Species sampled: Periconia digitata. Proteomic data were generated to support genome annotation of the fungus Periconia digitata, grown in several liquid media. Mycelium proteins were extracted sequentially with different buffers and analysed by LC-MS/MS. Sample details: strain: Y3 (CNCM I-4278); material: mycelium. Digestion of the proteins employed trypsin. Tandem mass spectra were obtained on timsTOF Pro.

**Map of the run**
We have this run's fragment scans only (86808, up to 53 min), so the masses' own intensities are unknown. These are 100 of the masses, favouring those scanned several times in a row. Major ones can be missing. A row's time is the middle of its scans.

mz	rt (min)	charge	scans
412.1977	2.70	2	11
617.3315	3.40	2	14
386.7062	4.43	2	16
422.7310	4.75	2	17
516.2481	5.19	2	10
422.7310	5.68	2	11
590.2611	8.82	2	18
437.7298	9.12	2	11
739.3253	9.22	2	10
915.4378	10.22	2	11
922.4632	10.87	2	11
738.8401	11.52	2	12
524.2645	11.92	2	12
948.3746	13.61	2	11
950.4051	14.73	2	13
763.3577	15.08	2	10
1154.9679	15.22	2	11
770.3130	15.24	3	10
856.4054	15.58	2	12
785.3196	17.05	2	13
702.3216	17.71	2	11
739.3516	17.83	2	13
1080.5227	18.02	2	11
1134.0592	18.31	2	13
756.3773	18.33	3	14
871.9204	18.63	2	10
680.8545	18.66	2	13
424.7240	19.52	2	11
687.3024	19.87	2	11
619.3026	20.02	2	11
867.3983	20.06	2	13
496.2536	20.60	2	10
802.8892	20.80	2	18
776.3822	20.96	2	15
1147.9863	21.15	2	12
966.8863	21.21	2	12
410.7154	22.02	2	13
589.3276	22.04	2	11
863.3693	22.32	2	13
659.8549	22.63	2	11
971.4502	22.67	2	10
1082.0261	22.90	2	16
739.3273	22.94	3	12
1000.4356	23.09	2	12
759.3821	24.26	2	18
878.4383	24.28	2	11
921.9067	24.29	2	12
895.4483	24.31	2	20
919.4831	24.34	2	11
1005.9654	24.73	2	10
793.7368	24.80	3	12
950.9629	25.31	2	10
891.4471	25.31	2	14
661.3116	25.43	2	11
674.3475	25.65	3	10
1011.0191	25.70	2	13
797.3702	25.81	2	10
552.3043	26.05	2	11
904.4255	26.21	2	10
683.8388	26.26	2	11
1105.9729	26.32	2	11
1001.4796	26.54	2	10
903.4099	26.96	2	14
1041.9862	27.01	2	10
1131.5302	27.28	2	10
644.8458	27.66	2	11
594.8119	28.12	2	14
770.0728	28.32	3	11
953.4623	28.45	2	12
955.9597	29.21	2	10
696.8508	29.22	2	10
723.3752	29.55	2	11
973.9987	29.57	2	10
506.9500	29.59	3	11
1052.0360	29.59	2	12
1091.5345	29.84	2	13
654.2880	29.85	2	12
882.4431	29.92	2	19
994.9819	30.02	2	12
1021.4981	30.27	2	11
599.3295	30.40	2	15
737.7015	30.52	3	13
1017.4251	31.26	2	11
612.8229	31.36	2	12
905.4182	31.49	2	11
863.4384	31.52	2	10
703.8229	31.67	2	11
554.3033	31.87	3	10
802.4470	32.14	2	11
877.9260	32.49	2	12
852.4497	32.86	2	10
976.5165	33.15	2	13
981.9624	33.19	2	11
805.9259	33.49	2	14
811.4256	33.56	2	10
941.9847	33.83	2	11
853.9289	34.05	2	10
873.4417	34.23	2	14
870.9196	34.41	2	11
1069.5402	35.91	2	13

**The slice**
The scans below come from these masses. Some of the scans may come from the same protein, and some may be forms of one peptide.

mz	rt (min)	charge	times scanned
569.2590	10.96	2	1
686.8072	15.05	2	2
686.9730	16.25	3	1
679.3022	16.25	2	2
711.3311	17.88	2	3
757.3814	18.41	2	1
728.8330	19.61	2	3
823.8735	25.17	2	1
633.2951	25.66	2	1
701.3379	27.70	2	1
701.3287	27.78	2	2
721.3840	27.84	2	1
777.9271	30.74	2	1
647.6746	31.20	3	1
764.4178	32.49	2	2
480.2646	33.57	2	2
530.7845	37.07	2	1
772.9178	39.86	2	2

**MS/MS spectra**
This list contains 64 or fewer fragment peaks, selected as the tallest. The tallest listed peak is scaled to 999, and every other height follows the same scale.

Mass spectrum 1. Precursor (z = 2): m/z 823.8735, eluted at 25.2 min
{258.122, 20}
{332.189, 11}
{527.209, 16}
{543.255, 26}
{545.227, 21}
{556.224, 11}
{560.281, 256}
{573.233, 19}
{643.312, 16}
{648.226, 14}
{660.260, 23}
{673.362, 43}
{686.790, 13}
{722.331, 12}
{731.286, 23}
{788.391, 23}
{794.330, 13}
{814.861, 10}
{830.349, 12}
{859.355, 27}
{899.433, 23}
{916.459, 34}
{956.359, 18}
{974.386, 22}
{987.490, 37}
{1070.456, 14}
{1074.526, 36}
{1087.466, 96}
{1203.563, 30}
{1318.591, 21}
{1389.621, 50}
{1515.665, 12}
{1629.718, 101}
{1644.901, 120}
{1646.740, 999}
Proposed sequence: WAADESAQDIPMANK [0.99]
From: Aldehyde dehydrogenase (PDIGIT_LOCUS15357, A0A9W4XS15)
Annotated peaks: b2 = 258.12; y3 = 332.19; y5-NH3 = 543.26; y5 = 560.28; b5 = 573.23; b6 = 660.26; y6 = 673.36; y14-NH3++ = 722.33; b7 = 731.29; y7 = 788.39; parent-H2O++ = 814.86; b8 = 859.36; y8-NH3 = 899.43; y8 = 916.46; b9-H2O = 956.36; b9 = 974.39; y9 = 987.49; b10-NH3 = 1070.46; y10 = 1074.53; b10 = 1087.47; y11 = 1203.56; y12 = 1318.59; y13 = 1389.62; parent = 1646.74

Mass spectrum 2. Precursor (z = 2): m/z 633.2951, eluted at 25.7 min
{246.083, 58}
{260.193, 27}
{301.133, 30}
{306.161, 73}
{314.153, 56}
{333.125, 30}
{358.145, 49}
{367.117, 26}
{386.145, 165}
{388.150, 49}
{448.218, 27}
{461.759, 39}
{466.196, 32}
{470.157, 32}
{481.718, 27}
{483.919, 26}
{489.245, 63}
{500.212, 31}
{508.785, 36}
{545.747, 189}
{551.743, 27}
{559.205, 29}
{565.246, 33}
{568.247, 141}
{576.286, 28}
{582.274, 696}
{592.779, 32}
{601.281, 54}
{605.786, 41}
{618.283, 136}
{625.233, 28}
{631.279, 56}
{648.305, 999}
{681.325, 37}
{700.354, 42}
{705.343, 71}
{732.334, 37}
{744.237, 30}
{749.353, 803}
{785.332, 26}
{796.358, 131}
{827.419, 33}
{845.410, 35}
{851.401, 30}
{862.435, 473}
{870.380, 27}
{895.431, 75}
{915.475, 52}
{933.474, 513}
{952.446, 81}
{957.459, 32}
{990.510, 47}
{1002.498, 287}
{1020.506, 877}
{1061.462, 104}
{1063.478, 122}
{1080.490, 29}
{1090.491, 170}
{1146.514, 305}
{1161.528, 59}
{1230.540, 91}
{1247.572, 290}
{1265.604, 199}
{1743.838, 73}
Proposed sequence: NMSALTPNFDR [0.99]
From: Aldehyde dehydrogenase (PDIGIT_LOCUS15357, A0A9W4XS15)
Annotated peaks: b3 = 333.13; b4-H2O = 386.15; b5-NH3 = 500.21; b6 = 618.28; y5-NH3 = 631.28; y5 = 648.31; y6-NH3 = 732.33; y6 = 749.35; y7-NH3 = 845.41; y7 = 862.44; y8-H2O = 915.48; y8 = 933.47; y9-H2O = 1002.50; y9 = 1020.51

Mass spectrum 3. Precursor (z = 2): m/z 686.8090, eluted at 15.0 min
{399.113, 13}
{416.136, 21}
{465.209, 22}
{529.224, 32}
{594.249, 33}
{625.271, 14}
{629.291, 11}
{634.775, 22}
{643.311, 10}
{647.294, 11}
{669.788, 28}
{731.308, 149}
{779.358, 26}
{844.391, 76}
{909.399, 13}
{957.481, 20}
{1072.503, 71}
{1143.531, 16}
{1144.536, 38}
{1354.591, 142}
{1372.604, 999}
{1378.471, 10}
Proposed sequence: DNADLIHEAC(cam)SK [0.99]
From: Aldehyde dehydrogenase (PDIGIT_LOCUS15357, A0A9W4XS15)
Annotated peaks: b4-NH3 = 399.11; b4 = 416.14; y4 = 465.21; b5 = 529.22; y5 = 594.25; b6-NH3 = 625.27; y11++ = 629.29; y6 = 731.31; b7 = 779.36; y7 = 844.39; y8 = 957.48; y9 = 1072.50; y10 = 1143.53; parent = 1372.60

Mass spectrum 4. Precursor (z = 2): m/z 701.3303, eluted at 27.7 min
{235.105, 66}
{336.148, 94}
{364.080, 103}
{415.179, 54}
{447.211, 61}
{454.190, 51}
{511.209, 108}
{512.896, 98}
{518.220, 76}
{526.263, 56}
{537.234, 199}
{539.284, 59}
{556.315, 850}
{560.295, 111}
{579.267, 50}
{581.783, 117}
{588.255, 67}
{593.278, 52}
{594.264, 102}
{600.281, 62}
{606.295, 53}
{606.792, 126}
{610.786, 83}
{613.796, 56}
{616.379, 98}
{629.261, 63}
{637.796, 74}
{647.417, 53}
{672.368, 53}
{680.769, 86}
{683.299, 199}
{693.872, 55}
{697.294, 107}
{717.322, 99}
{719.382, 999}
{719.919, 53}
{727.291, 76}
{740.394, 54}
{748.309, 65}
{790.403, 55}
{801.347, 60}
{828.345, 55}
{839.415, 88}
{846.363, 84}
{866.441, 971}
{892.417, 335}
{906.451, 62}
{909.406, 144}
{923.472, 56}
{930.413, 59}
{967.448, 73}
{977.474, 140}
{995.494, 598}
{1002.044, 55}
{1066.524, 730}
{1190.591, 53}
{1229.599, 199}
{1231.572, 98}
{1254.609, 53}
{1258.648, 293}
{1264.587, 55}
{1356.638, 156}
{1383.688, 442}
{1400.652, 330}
Proposed sequence: TAYAEFYPNGIR [0.99]
From: Aldehyde dehydrogenase (PDIGIT_LOCUS15357, A0A9W4XS15)
Annotated peaks: int AY = 235.11; b3 = 336.15; b5-H2O = 518.22; int EFYP = 537.23; y5-NH3 = 539.28; y5 = 556.32; y10-H2O++ = 606.30; y10-NH3++ = 606.79; b6 = 683.30; y6 = 719.38; b7-H2O = 828.35; b7 = 846.36; y7 = 866.44; y8-H2O = 977.47; y8 = 995.49; y9 = 1066.52; y10 = 1229.60

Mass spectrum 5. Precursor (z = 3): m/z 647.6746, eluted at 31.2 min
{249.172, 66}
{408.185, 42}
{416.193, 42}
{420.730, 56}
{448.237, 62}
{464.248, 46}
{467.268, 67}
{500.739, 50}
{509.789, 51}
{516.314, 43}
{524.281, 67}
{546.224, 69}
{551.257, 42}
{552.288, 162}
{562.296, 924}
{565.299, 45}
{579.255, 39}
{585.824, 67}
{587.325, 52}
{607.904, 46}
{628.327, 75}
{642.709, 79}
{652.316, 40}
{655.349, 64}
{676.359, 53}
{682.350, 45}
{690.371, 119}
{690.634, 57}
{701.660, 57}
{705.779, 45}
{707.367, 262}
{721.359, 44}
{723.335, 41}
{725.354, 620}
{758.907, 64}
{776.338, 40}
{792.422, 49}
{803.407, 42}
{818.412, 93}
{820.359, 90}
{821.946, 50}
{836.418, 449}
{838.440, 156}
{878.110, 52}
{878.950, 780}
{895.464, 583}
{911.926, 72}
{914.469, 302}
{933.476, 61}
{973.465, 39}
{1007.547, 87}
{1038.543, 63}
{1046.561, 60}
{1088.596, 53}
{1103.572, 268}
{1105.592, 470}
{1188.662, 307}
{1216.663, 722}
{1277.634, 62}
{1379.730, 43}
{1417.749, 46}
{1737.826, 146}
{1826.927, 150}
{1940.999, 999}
Proposed sequence: IANEVHATPLGLYPFGNK [0.99]
From: Aldehyde dehydrogenase (PDIGIT_LOCUS15357, A0A9W4XS15)
Annotated peaks: int PFGN = 416.19; y8++ = 448.24; b11++ = 552.29; y5 = 562.30; b13++ = 690.37; y6 = 725.35; b8-H2O = 818.41; y15++ = 821.95; b8 = 836.42; y7 = 838.44; y16++ = 878.95; y8 = 895.46; y17++ = 914.47; b9 = 933.48; b10 = 1046.56; b11 = 1103.57; y10 = 1105.59; a12 = 1188.66; b12 = 1216.66; b13 = 1379.73

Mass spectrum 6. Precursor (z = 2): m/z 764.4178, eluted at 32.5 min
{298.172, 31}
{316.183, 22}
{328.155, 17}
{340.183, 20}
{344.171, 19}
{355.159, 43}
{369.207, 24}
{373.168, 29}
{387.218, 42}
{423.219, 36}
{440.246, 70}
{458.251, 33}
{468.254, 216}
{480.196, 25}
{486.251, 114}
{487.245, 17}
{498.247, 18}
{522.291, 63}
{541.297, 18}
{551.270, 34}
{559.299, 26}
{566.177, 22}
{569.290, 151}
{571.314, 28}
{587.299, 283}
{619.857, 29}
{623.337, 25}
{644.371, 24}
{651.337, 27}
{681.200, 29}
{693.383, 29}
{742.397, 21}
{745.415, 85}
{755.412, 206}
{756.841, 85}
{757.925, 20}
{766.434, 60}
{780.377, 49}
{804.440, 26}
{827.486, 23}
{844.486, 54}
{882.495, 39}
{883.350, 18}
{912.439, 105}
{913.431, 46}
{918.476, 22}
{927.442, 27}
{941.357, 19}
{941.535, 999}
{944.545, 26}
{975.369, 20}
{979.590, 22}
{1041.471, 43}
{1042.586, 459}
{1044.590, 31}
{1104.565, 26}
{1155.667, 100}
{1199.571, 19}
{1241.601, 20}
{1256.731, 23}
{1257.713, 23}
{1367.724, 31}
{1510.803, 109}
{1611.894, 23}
Proposed sequence: AAETLTPVTLELGGR [0.99]
From: Aldehyde dehydrogenase (PDIGIT_LOCUS15357, A0A9W4XS15)
Annotated peaks: int TPV = 298.17; int TLT = 316.18; b4-H2O = 355.16; b4 = 373.17; b5 = 486.25; b6-H2O = 569.29; b6 = 587.30; y12-H2O++ = 619.86; y6 = 644.37; y13++ = 693.38; y7 = 745.42; parent-H2O++ = 755.41; y8 = 844.49; y9 = 941.54; y10 = 1042.59; y11 = 1155.67; y12 = 1256.73

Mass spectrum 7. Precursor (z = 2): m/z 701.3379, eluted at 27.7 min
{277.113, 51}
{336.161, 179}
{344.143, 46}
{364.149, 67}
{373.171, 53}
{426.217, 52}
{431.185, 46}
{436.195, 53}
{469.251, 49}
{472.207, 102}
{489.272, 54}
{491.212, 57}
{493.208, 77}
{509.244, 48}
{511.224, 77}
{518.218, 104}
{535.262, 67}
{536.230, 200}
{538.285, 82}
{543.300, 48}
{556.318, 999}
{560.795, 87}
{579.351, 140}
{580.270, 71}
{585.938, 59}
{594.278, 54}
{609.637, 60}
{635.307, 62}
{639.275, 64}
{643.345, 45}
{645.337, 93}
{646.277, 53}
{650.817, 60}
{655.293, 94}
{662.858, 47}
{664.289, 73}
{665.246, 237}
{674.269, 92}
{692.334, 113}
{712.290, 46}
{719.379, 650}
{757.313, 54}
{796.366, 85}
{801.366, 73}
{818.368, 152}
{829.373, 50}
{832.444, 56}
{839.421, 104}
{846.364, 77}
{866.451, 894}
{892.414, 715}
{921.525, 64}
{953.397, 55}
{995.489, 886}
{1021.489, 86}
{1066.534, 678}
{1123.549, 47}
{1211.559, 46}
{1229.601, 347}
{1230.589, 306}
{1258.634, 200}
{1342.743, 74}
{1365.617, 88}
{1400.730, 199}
The same precursor as scan 4 and at about the same time. Shared peaks include that scan's b7, y5, y6, y7, y8, y9 and y10.
Proposed sequence: TAYAEFYPNGIR [0.99]
From: Aldehyde dehydrogenase (PDIGIT_LOCUS15357, A0A9W4XS15)
Annotated peaks: int YAE = 364.15; b5-H2O = 518.22; b5 = 536.23; y5 = 556.32; y11++ = 650.82; parent-H2O++ = 692.33; y6 = 719.38; a7 = 818.37; b7 = 846.36; y7 = 866.45; y8 = 995.49; y9 = 1066.53; y10 = 1229.60

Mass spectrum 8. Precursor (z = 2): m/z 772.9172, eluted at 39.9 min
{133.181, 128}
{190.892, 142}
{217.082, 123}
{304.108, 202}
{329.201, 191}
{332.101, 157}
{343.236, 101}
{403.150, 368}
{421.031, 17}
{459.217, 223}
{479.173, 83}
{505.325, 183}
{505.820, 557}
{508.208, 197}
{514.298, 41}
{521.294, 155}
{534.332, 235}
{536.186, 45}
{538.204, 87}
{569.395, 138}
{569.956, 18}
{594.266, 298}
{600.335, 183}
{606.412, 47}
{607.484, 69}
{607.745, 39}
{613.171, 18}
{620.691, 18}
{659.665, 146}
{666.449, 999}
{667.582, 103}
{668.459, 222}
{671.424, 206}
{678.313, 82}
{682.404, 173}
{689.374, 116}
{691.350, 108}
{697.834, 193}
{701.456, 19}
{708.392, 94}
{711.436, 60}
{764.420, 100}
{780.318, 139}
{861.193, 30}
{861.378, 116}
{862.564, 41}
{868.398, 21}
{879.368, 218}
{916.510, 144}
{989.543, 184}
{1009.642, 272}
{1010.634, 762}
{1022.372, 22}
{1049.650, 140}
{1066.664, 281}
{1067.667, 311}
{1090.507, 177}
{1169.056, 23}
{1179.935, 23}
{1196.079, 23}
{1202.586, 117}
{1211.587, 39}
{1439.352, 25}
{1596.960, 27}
Proposed sequence: DESFGPFVPILPVK [0.90]
From: Aldehyde dehydrogenase (PDIGIT_LOCUS15357, A0A9W4XS15)
Annotated peaks: a2 = 217.08; a3 = 304.11; y3 = 343.24; b4 = 479.17; y9++ = 505.33; y5 = 569.40; y6 = 666.45; parent-NH3++ = 764.42; b7 = 780.32; b8-H2O = 861.38; y9 = 1009.64; y10-NH3 = 1049.65; y10 = 1066.66; y10 isotope = 1067.67; b11 = 1202.59

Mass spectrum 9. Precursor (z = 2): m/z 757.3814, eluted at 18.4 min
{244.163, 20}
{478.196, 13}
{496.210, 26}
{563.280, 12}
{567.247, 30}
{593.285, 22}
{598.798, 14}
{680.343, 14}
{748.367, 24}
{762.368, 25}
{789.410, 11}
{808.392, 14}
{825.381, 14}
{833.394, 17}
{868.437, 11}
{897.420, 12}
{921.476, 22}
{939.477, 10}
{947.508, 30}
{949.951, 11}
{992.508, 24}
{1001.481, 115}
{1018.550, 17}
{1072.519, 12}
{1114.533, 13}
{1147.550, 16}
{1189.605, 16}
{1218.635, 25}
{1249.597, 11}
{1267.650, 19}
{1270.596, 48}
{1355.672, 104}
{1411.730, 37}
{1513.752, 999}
Proposed sequence: TGHAEALQIAYDPK [0.99]
From: peptide-methionine (S)-S-oxide reductase (PDIGIT_LOCUS7755, A0A9W4UEV1)
Annotated peaks: y2 = 244.16; b5-H2O = 478.20; b5 = 496.21; b6 = 567.25; y5 = 593.29; b7 = 680.34; parent-H2O++ = 748.37; b8 = 808.39; b9 = 921.48; y8 = 947.51; b10 = 992.51; y9 = 1018.55; y11 = 1218.64; b12 = 1270.60; y12 = 1355.67; parent = 1513.75
Another precursor seems to contribute: LASVPSGGAGAAAGGAAPAAGGAAEETK, 3+, precursor 756.37. Ions: y9 = 833.39; b12 = 939.48; y11 = 1001.48; y12 = 1072.52

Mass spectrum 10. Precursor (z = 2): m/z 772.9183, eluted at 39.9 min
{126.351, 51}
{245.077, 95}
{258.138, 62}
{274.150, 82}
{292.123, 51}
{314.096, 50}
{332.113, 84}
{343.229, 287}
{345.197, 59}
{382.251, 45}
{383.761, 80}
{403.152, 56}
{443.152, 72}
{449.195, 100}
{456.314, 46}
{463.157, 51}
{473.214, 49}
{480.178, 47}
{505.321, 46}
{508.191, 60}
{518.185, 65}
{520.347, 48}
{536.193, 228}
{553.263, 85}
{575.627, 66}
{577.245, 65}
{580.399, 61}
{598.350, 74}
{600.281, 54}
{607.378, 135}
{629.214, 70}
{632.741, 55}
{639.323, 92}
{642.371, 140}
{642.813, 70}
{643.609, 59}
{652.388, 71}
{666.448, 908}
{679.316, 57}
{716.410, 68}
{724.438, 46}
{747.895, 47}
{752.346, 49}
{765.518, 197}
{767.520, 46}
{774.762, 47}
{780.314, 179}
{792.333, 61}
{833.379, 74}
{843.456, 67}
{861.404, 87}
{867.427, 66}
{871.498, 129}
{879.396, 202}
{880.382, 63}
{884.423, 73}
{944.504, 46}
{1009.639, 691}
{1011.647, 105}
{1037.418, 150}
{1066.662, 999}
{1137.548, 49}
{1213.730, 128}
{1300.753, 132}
The same precursor as scan 8 and at about the same time. Recurring here: scan 8's b7, y3, y6, y9, y9++ and y10.
Proposed sequence: DESFGPFVPILPVK [0.99]
From: Aldehyde dehydrogenase (PDIGIT_LOCUS15357, A0A9W4XS15)
Annotated peaks: b2 = 245.08; b3-H2O = 314.10; b3 = 332.11; y3 = 343.23; y4 = 456.31; y9++ = 505.32; b5-H2O = 518.19; int PILPV = 520.35; b5 = 536.19; y11++ = 607.38; y12-NH3++ = 642.37; y6 = 666.45; y7 = 765.52; b7 = 780.31; b8 = 879.40; y9 = 1009.64; y10 = 1066.66; y11 = 1213.73; y12 = 1300.75

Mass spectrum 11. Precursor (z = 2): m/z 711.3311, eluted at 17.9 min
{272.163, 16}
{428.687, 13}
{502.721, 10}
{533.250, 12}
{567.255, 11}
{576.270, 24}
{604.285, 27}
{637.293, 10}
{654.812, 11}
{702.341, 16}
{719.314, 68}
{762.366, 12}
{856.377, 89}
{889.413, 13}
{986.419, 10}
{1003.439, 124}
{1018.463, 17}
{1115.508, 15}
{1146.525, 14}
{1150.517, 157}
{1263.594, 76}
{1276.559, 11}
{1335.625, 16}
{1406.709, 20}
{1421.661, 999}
Proposed sequence: SAIFFHDAEQEK [0.99]
From: peptide-methionine (S)-S-oxide reductase (PDIGIT_LOCUS7755, A0A9W4UEV1)
Annotated peaks: b3 = 272.16; y7++ = 428.69; y4 = 533.25; y9-NH3++ = 567.26; y5 = 604.29; parent-H2O++ = 702.34; y6 = 719.31; y7 = 856.38; b8 = 889.41; y8-NH3 = 986.42; y8 = 1003.44; b9 = 1018.46; b10 = 1146.53; y9 = 1150.52; y10 = 1263.59; parent = 1421.66

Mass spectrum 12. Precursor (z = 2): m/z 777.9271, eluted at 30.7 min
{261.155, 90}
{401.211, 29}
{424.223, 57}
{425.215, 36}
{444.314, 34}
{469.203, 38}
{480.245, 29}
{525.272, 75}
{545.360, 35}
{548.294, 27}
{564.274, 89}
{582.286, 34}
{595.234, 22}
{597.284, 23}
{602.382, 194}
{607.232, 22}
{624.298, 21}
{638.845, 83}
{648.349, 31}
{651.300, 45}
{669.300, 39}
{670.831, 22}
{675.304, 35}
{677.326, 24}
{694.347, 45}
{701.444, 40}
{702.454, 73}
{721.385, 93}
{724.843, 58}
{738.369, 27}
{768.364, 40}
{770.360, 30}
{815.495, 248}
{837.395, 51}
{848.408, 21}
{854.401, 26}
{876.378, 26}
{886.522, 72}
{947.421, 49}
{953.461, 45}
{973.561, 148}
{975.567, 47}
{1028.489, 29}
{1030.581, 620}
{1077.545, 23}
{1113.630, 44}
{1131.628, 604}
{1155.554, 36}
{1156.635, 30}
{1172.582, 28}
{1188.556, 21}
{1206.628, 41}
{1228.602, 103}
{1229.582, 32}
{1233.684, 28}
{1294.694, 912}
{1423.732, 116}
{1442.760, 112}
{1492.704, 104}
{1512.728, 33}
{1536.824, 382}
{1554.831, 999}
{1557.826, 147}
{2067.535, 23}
Proposed sequence: IFYTGSANVGTIIAK [0.99]
From: Aldehyde dehydrogenase (PDIGIT_LOCUS15357, A0A9W4XS15)
Annotated peaks: b2 = 261.16; b3 = 424.22; y4 = 444.31; int FYTG = 469.20; b4 = 525.27; y5 = 545.36; b5-H2O = 564.27; b5 = 582.29; y6 = 602.38; y13-H2O++ = 638.85; b6-H2O = 651.30; y7 = 701.44; y14++ = 721.39; y8 = 815.50; b8 = 854.40; y9 = 886.52; b9 = 953.46; y10 = 973.56; y11 = 1030.58; y12-H2O = 1113.63; y12 = 1131.63; b12-H2O = 1206.63; y13 = 1294.69; y14-H2O = 1423.73; parent = 1554.83

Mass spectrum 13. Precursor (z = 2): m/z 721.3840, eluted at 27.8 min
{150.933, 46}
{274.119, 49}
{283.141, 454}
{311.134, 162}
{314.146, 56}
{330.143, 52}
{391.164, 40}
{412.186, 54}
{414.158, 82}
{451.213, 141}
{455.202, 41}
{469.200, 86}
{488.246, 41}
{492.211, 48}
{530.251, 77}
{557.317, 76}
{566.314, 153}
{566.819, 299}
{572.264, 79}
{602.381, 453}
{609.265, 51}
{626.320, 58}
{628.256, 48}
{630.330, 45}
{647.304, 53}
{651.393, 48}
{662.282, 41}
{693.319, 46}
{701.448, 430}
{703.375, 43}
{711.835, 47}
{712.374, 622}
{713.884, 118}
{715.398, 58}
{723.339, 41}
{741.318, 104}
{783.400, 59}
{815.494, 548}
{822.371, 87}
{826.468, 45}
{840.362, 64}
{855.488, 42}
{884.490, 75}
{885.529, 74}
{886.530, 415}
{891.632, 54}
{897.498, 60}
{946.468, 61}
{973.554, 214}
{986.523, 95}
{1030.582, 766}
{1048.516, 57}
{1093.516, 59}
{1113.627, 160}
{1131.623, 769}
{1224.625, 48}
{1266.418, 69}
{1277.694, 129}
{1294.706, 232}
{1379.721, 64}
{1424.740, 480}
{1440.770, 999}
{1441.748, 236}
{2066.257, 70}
Relative to scan 12, the neutral mass is about 113.09 Da lighter. The peaks in common include that scan's y6, y7, y8, y9, y10, y11, y12 and y13. Shifted by that mass: scan 12's b3 to 311.13 (b2 here), b4 to 412.19 (b3 here), b5 to 469.20 (b4 here), b8 to 741.32 (b7 here).
Proposed sequence: FYTGSANVGTIIAK [0.99]
From: Aldehyde dehydrogenase (PDIGIT_LOCUS15357, A0A9W4XS15)
Annotated peaks: a2 = 283.14; b2 = 311.13; b3 = 412.19; b4 = 469.20; y12-H2O++ = 557.32; y12++ = 566.31; y6 = 602.38; b6-H2O = 609.27; y7 = 701.45; parent-H2O++ = 712.37; b7 = 741.32; y8 = 815.49; b8-H2O = 822.37; y9 = 886.53; y10 = 973.55; y11 = 1030.58; b11-H2O = 1093.52; y12-H2O = 1113.63; y12 = 1131.62; b12 = 1224.63; y13-NH3 = 1277.69; y13 = 1294.71; parent = 1441.75

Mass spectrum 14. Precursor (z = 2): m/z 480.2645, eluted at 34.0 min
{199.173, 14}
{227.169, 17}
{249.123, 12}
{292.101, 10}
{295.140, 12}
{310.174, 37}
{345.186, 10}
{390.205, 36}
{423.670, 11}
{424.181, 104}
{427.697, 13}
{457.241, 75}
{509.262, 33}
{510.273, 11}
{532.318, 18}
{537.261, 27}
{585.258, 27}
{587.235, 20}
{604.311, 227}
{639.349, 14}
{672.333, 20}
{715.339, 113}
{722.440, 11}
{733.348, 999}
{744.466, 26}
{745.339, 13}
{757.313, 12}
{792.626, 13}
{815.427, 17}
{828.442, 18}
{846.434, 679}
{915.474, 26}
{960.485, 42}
Proposed sequence: LLEFFYK [0.99]
From: peptide-methionine (S)-S-oxide reductase (PDIGIT_LOCUS7755, A0A9W4UEV1)
Annotated peaks: int FF = 295.14; y2 = 310.17; int EFF = 424.18; y3 = 457.24; y4 = 604.31; y5-H2O = 715.34; y5 = 733.35; y6 = 846.43

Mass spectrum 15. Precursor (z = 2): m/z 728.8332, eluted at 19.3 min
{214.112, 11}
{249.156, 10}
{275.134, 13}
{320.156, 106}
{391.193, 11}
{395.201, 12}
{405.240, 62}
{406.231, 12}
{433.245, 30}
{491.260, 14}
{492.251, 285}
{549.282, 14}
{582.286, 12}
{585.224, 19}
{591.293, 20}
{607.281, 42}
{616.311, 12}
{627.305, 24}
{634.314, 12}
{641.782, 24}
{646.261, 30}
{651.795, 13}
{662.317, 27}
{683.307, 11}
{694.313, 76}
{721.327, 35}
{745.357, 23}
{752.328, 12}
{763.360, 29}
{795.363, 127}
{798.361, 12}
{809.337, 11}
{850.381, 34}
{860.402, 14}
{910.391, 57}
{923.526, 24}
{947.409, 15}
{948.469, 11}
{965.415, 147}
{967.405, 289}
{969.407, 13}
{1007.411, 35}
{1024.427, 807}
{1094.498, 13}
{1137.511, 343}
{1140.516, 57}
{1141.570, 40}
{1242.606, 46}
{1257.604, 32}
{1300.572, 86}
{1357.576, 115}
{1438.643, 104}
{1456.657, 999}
Proposed sequence: VGYIGGDTSDPGYR [0.99]
From: peptide-methionine (S)-S-oxide reductase (PDIGIT_LOCUS7755, A0A9W4UEV1)
Annotated peaks: b3 = 320.16; int GYIG = 391.19; y3 = 395.20; b4 = 433.25; y4 = 492.25; y5 = 607.28; a7 = 634.31; y12-H2O++ = 641.78; b7 = 662.32; y6 = 694.31; b8-H2O = 745.36; b8 = 763.36; y7 = 795.36; b9 = 850.38; y8 = 910.39; b10-H2O = 947.41; b10 = 965.42; y9 = 967.41; y10-NH3 = 1007.41; y10 = 1024.43; y11 = 1137.51; y12 = 1300.57; y13 = 1357.58; parent = 1456.66

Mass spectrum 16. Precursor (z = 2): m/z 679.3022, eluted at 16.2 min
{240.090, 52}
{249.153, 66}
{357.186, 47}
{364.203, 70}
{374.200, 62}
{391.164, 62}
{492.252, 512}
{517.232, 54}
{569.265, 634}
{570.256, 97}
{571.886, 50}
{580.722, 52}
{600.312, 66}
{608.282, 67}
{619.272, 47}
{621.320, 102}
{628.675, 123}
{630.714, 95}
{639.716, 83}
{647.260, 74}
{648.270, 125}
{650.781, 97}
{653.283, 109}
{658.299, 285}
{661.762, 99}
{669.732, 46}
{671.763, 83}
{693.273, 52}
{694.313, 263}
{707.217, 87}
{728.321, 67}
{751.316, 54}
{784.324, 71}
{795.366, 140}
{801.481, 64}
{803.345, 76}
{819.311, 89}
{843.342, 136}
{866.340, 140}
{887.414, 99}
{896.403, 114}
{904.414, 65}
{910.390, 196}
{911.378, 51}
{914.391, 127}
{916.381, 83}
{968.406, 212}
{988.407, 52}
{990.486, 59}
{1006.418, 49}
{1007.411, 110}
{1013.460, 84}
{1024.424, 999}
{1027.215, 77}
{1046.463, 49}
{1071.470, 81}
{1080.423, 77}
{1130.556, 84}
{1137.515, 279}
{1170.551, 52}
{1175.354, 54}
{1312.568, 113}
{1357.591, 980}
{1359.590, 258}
Relative to scan 15, the neutral mass is about 99.06 Da lighter. Shared peaks include scan 15's y4, y6, y7, y8, y10 and y11. Shifted by that mass: scan 15's b9 to 751.32 (b8 here), b10 to 866.34 (b9 here).
Proposed sequence: GYIGGDTSDPGYR [0.99]
From: peptide-methionine (S)-S-oxide reductase (PDIGIT_LOCUS7755, A0A9W4UEV1)
Annotated peaks: y4 = 492.25; y11++ = 569.27; y12++ = 650.78; y6 = 694.31; b8 = 751.32; y7 = 795.37; b9 = 866.34; y8 = 910.39; y10-H2O = 1006.42; y10-NH3 = 1007.41; y10 = 1024.42; y11 = 1137.52; parent = 1357.59

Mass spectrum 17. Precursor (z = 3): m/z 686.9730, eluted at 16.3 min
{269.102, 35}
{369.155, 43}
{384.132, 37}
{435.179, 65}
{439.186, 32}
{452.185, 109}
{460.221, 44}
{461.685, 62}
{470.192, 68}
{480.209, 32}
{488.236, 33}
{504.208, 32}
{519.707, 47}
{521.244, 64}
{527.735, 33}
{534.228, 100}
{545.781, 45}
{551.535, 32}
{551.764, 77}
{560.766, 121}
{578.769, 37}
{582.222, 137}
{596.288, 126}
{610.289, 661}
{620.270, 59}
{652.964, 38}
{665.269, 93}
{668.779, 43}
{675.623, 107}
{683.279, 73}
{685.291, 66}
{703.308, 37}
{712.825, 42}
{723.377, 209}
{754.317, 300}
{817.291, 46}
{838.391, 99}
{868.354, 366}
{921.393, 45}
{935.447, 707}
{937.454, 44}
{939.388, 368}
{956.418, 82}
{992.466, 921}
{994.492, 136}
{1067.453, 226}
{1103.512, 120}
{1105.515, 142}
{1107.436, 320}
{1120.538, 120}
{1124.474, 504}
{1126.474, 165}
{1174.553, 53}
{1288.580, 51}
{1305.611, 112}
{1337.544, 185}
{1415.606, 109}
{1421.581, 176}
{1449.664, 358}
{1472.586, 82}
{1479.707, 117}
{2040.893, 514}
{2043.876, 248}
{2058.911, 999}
Proposed sequence: MHDPTTANAQGPDIGSQYR [0.99]
From: peptide-methionine (S)-S-oxide reductase (PDIGIT_LOCUS7755, A0A9W4UEV1)
Annotated peaks: b2 = 269.10; b3 = 384.13; b9-NH3++ = 461.69; b9++ = 470.19; y9-NH3++ = 488.24; b10++ = 534.23; y10-H2O++ = 551.76; y10++ = 560.77; b5 = 582.22; y11++ = 596.29; y5 = 610.29; b6-H2O = 665.27; b13++ = 668.78; b6 = 683.28; y6 = 723.38; b7 = 754.32; y7 = 838.39; b8 = 868.35; b9-H2O = 921.39; y8 = 935.45; b9 = 939.39; y9 = 992.47; b10 = 1067.45; y10-NH3 = 1103.51; b11-NH3 = 1107.44; y10 = 1120.54; b11 = 1124.47; y11-NH3 = 1174.55; y12-NH3 = 1288.58; y12 = 1305.61; b14 = 1449.66; parent = 2058.91

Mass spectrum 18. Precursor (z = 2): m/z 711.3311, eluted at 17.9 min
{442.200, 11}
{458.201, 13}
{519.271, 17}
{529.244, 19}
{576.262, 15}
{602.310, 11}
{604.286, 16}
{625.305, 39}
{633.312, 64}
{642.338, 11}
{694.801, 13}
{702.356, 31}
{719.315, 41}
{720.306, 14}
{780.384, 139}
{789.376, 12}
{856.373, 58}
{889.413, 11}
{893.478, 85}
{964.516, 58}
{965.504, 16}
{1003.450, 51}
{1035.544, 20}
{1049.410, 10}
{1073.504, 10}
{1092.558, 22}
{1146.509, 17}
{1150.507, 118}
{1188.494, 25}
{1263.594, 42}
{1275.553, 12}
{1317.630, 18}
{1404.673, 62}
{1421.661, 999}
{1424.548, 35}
The same precursor as scan 11 and at about the same time. The peaks in common include scan 11's b8, b10, y5, y6, y7, y9 and y10.
Proposed sequence: SAIFFHDAEQEK [0.99]
From: peptide-methionine (S)-S-oxide reductase (PDIGIT_LOCUS7755, A0A9W4UEV1)
Annotated peaks: y5 = 604.29; y6 = 719.32; y7 = 856.37; b8 = 889.41; b10 = 1146.51; y9 = 1150.51; y10 = 1263.59; b11 = 1275.55; parent = 1421.66

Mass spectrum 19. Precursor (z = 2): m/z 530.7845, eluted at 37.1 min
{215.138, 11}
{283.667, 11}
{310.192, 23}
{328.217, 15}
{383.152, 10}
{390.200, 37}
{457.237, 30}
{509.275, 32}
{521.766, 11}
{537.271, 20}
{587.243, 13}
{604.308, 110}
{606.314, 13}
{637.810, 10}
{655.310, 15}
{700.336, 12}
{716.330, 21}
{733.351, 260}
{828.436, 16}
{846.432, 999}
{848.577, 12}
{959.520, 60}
Relative to scan 14, the neutral mass is about 101.04 Da heavier. Recurring here: scan 14's y3, y4, y5 and y6.
Proposed sequence: TLLEFFYK [0.99]
From: peptide-methionine (S)-S-oxide reductase (PDIGIT_LOCUS7755, A0A9W4UEV1)
Annotated peaks: b2 = 215.14; b3 = 328.22; int LEF = 390.20; y3 = 457.24; int EFFY = 587.24; y4 = 604.31; y5-NH3 = 716.33; y5 = 733.35; y6-H2O = 828.44; y6 = 846.43; y7 = 959.52

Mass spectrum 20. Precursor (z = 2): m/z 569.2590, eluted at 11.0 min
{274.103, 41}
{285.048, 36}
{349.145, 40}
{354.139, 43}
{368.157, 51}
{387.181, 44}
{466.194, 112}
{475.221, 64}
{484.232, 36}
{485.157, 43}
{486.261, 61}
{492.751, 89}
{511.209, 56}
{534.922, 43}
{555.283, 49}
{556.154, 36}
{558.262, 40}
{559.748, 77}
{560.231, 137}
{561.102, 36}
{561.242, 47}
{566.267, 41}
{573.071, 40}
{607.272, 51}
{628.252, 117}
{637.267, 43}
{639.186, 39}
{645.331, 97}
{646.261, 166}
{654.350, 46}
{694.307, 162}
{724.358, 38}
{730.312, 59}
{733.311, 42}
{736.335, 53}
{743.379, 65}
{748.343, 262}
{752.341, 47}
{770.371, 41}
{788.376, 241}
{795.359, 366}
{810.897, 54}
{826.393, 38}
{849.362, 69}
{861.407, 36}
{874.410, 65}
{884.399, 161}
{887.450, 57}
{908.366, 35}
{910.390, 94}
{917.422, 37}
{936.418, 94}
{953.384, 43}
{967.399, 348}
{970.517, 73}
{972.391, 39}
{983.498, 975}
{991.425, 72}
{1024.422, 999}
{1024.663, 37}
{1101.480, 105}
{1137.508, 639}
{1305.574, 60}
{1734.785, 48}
Compared with scan 16, the neutral mass is about 220.09 Da lighter. Shared peaks include that scan's y6, y7, y8 and y10. Shifted by that mass: scan 16's b9 to 646.26 (b7 here).
Proposed sequence: IGGDTSDPGYR [0.99]
From: peptide-methionine (S)-S-oxide reductase (PDIGIT_LOCUS7755, A0A9W4UEV1)
Annotated peaks: int GDT = 274.10; y4-NH3 = 475.22; y5 = 607.27; b7-H2O = 628.25; b7 = 646.26; y6 = 694.31; y7 = 795.36; y8 = 910.39; y9 = 967.40; y10 = 1024.42; parent = 1137.51

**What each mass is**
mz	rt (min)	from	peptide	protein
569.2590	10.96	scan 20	IGGDTSDPGYR	peptide-methionine (S)-S-oxide reductase (A0A9W4UEV1)
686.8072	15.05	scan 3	DNADLIHEAC(cam)SK	Aldehyde dehydrogenase (A0A9W4XS15)
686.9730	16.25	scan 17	MHDPTTANAQGPDIGSQYR	peptide-methionine (S)-S-oxide reductase (A0A9W4UEV1)
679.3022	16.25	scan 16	GYIGGDTSDPGYR	peptide-methionine (S)-S-oxide reductase (A0A9W4UEV1)
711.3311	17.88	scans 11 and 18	SAIFFHDAEQEK	peptide-methionine (S)-S-oxide reductase (A0A9W4UEV1)
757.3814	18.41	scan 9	TGHAEALQIAYDPK	peptide-methionine (S)-S-oxide reductase (A0A9W4UEV1)
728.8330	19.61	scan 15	VGYIGGDTSDPGYR	peptide-methionine (S)-S-oxide reductase (A0A9W4UEV1)
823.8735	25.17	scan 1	WAADESAQDIPMANK	Aldehyde dehydrogenase (A0A9W4XS15)
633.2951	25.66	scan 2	NMSALTPNFDR	Aldehyde dehydrogenase (A0A9W4XS15)
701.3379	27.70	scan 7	TAYAEFYPNGIR	Aldehyde dehydrogenase (A0A9W4XS15)
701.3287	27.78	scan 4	TAYAEFYPNGIR	Aldehyde dehydrogenase (A0A9W4XS15)
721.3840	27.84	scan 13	FYTGSANVGTIIAK	Aldehyde dehydrogenase (A0A9W4XS15)
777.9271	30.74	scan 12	IFYTGSANVGTIIAK	Aldehyde dehydrogenase (A0A9W4XS15)
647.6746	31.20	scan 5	IANEVHATPLGLYPFGNK	Aldehyde dehydrogenase (A0A9W4XS15)
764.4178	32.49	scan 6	AAETLTPVTLELGGR	Aldehyde dehydrogenase (A0A9W4XS15)
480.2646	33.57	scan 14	LLEFFYK	peptide-methionine (S)-S-oxide reductase (A0A9W4UEV1)
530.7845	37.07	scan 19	TLLEFFYK	peptide-methionine (S)-S-oxide reductase (A0A9W4UEV1)
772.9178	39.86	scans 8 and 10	DESFGPFVPILPVK	Aldehyde dehydrogenase (A0A9W4XS15)

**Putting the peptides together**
- Scans 1, 2, 3, 4, 5, 6, 7, 8, 10, 12 and 13: 9 peptides of Aldehyde dehydrogenase (PDIGIT_LOCUS15357, A0A9W4XS15). These scans cover residues 49-60, 91-105, 195-209, 211-225, 277-288, 346-359, 367-384 and 469-479 of its 521 residues.
- Scans 9, 11, 14, 15, 16, 17, 18, 19 and 20: 8 peptides of peptide-methionine (S)-S-oxide reductase (PDIGIT_LOCUS7755, A0A9W4UEV1). These scans cover residues 59-72, 79-92 and 98-136 of its 197 residues.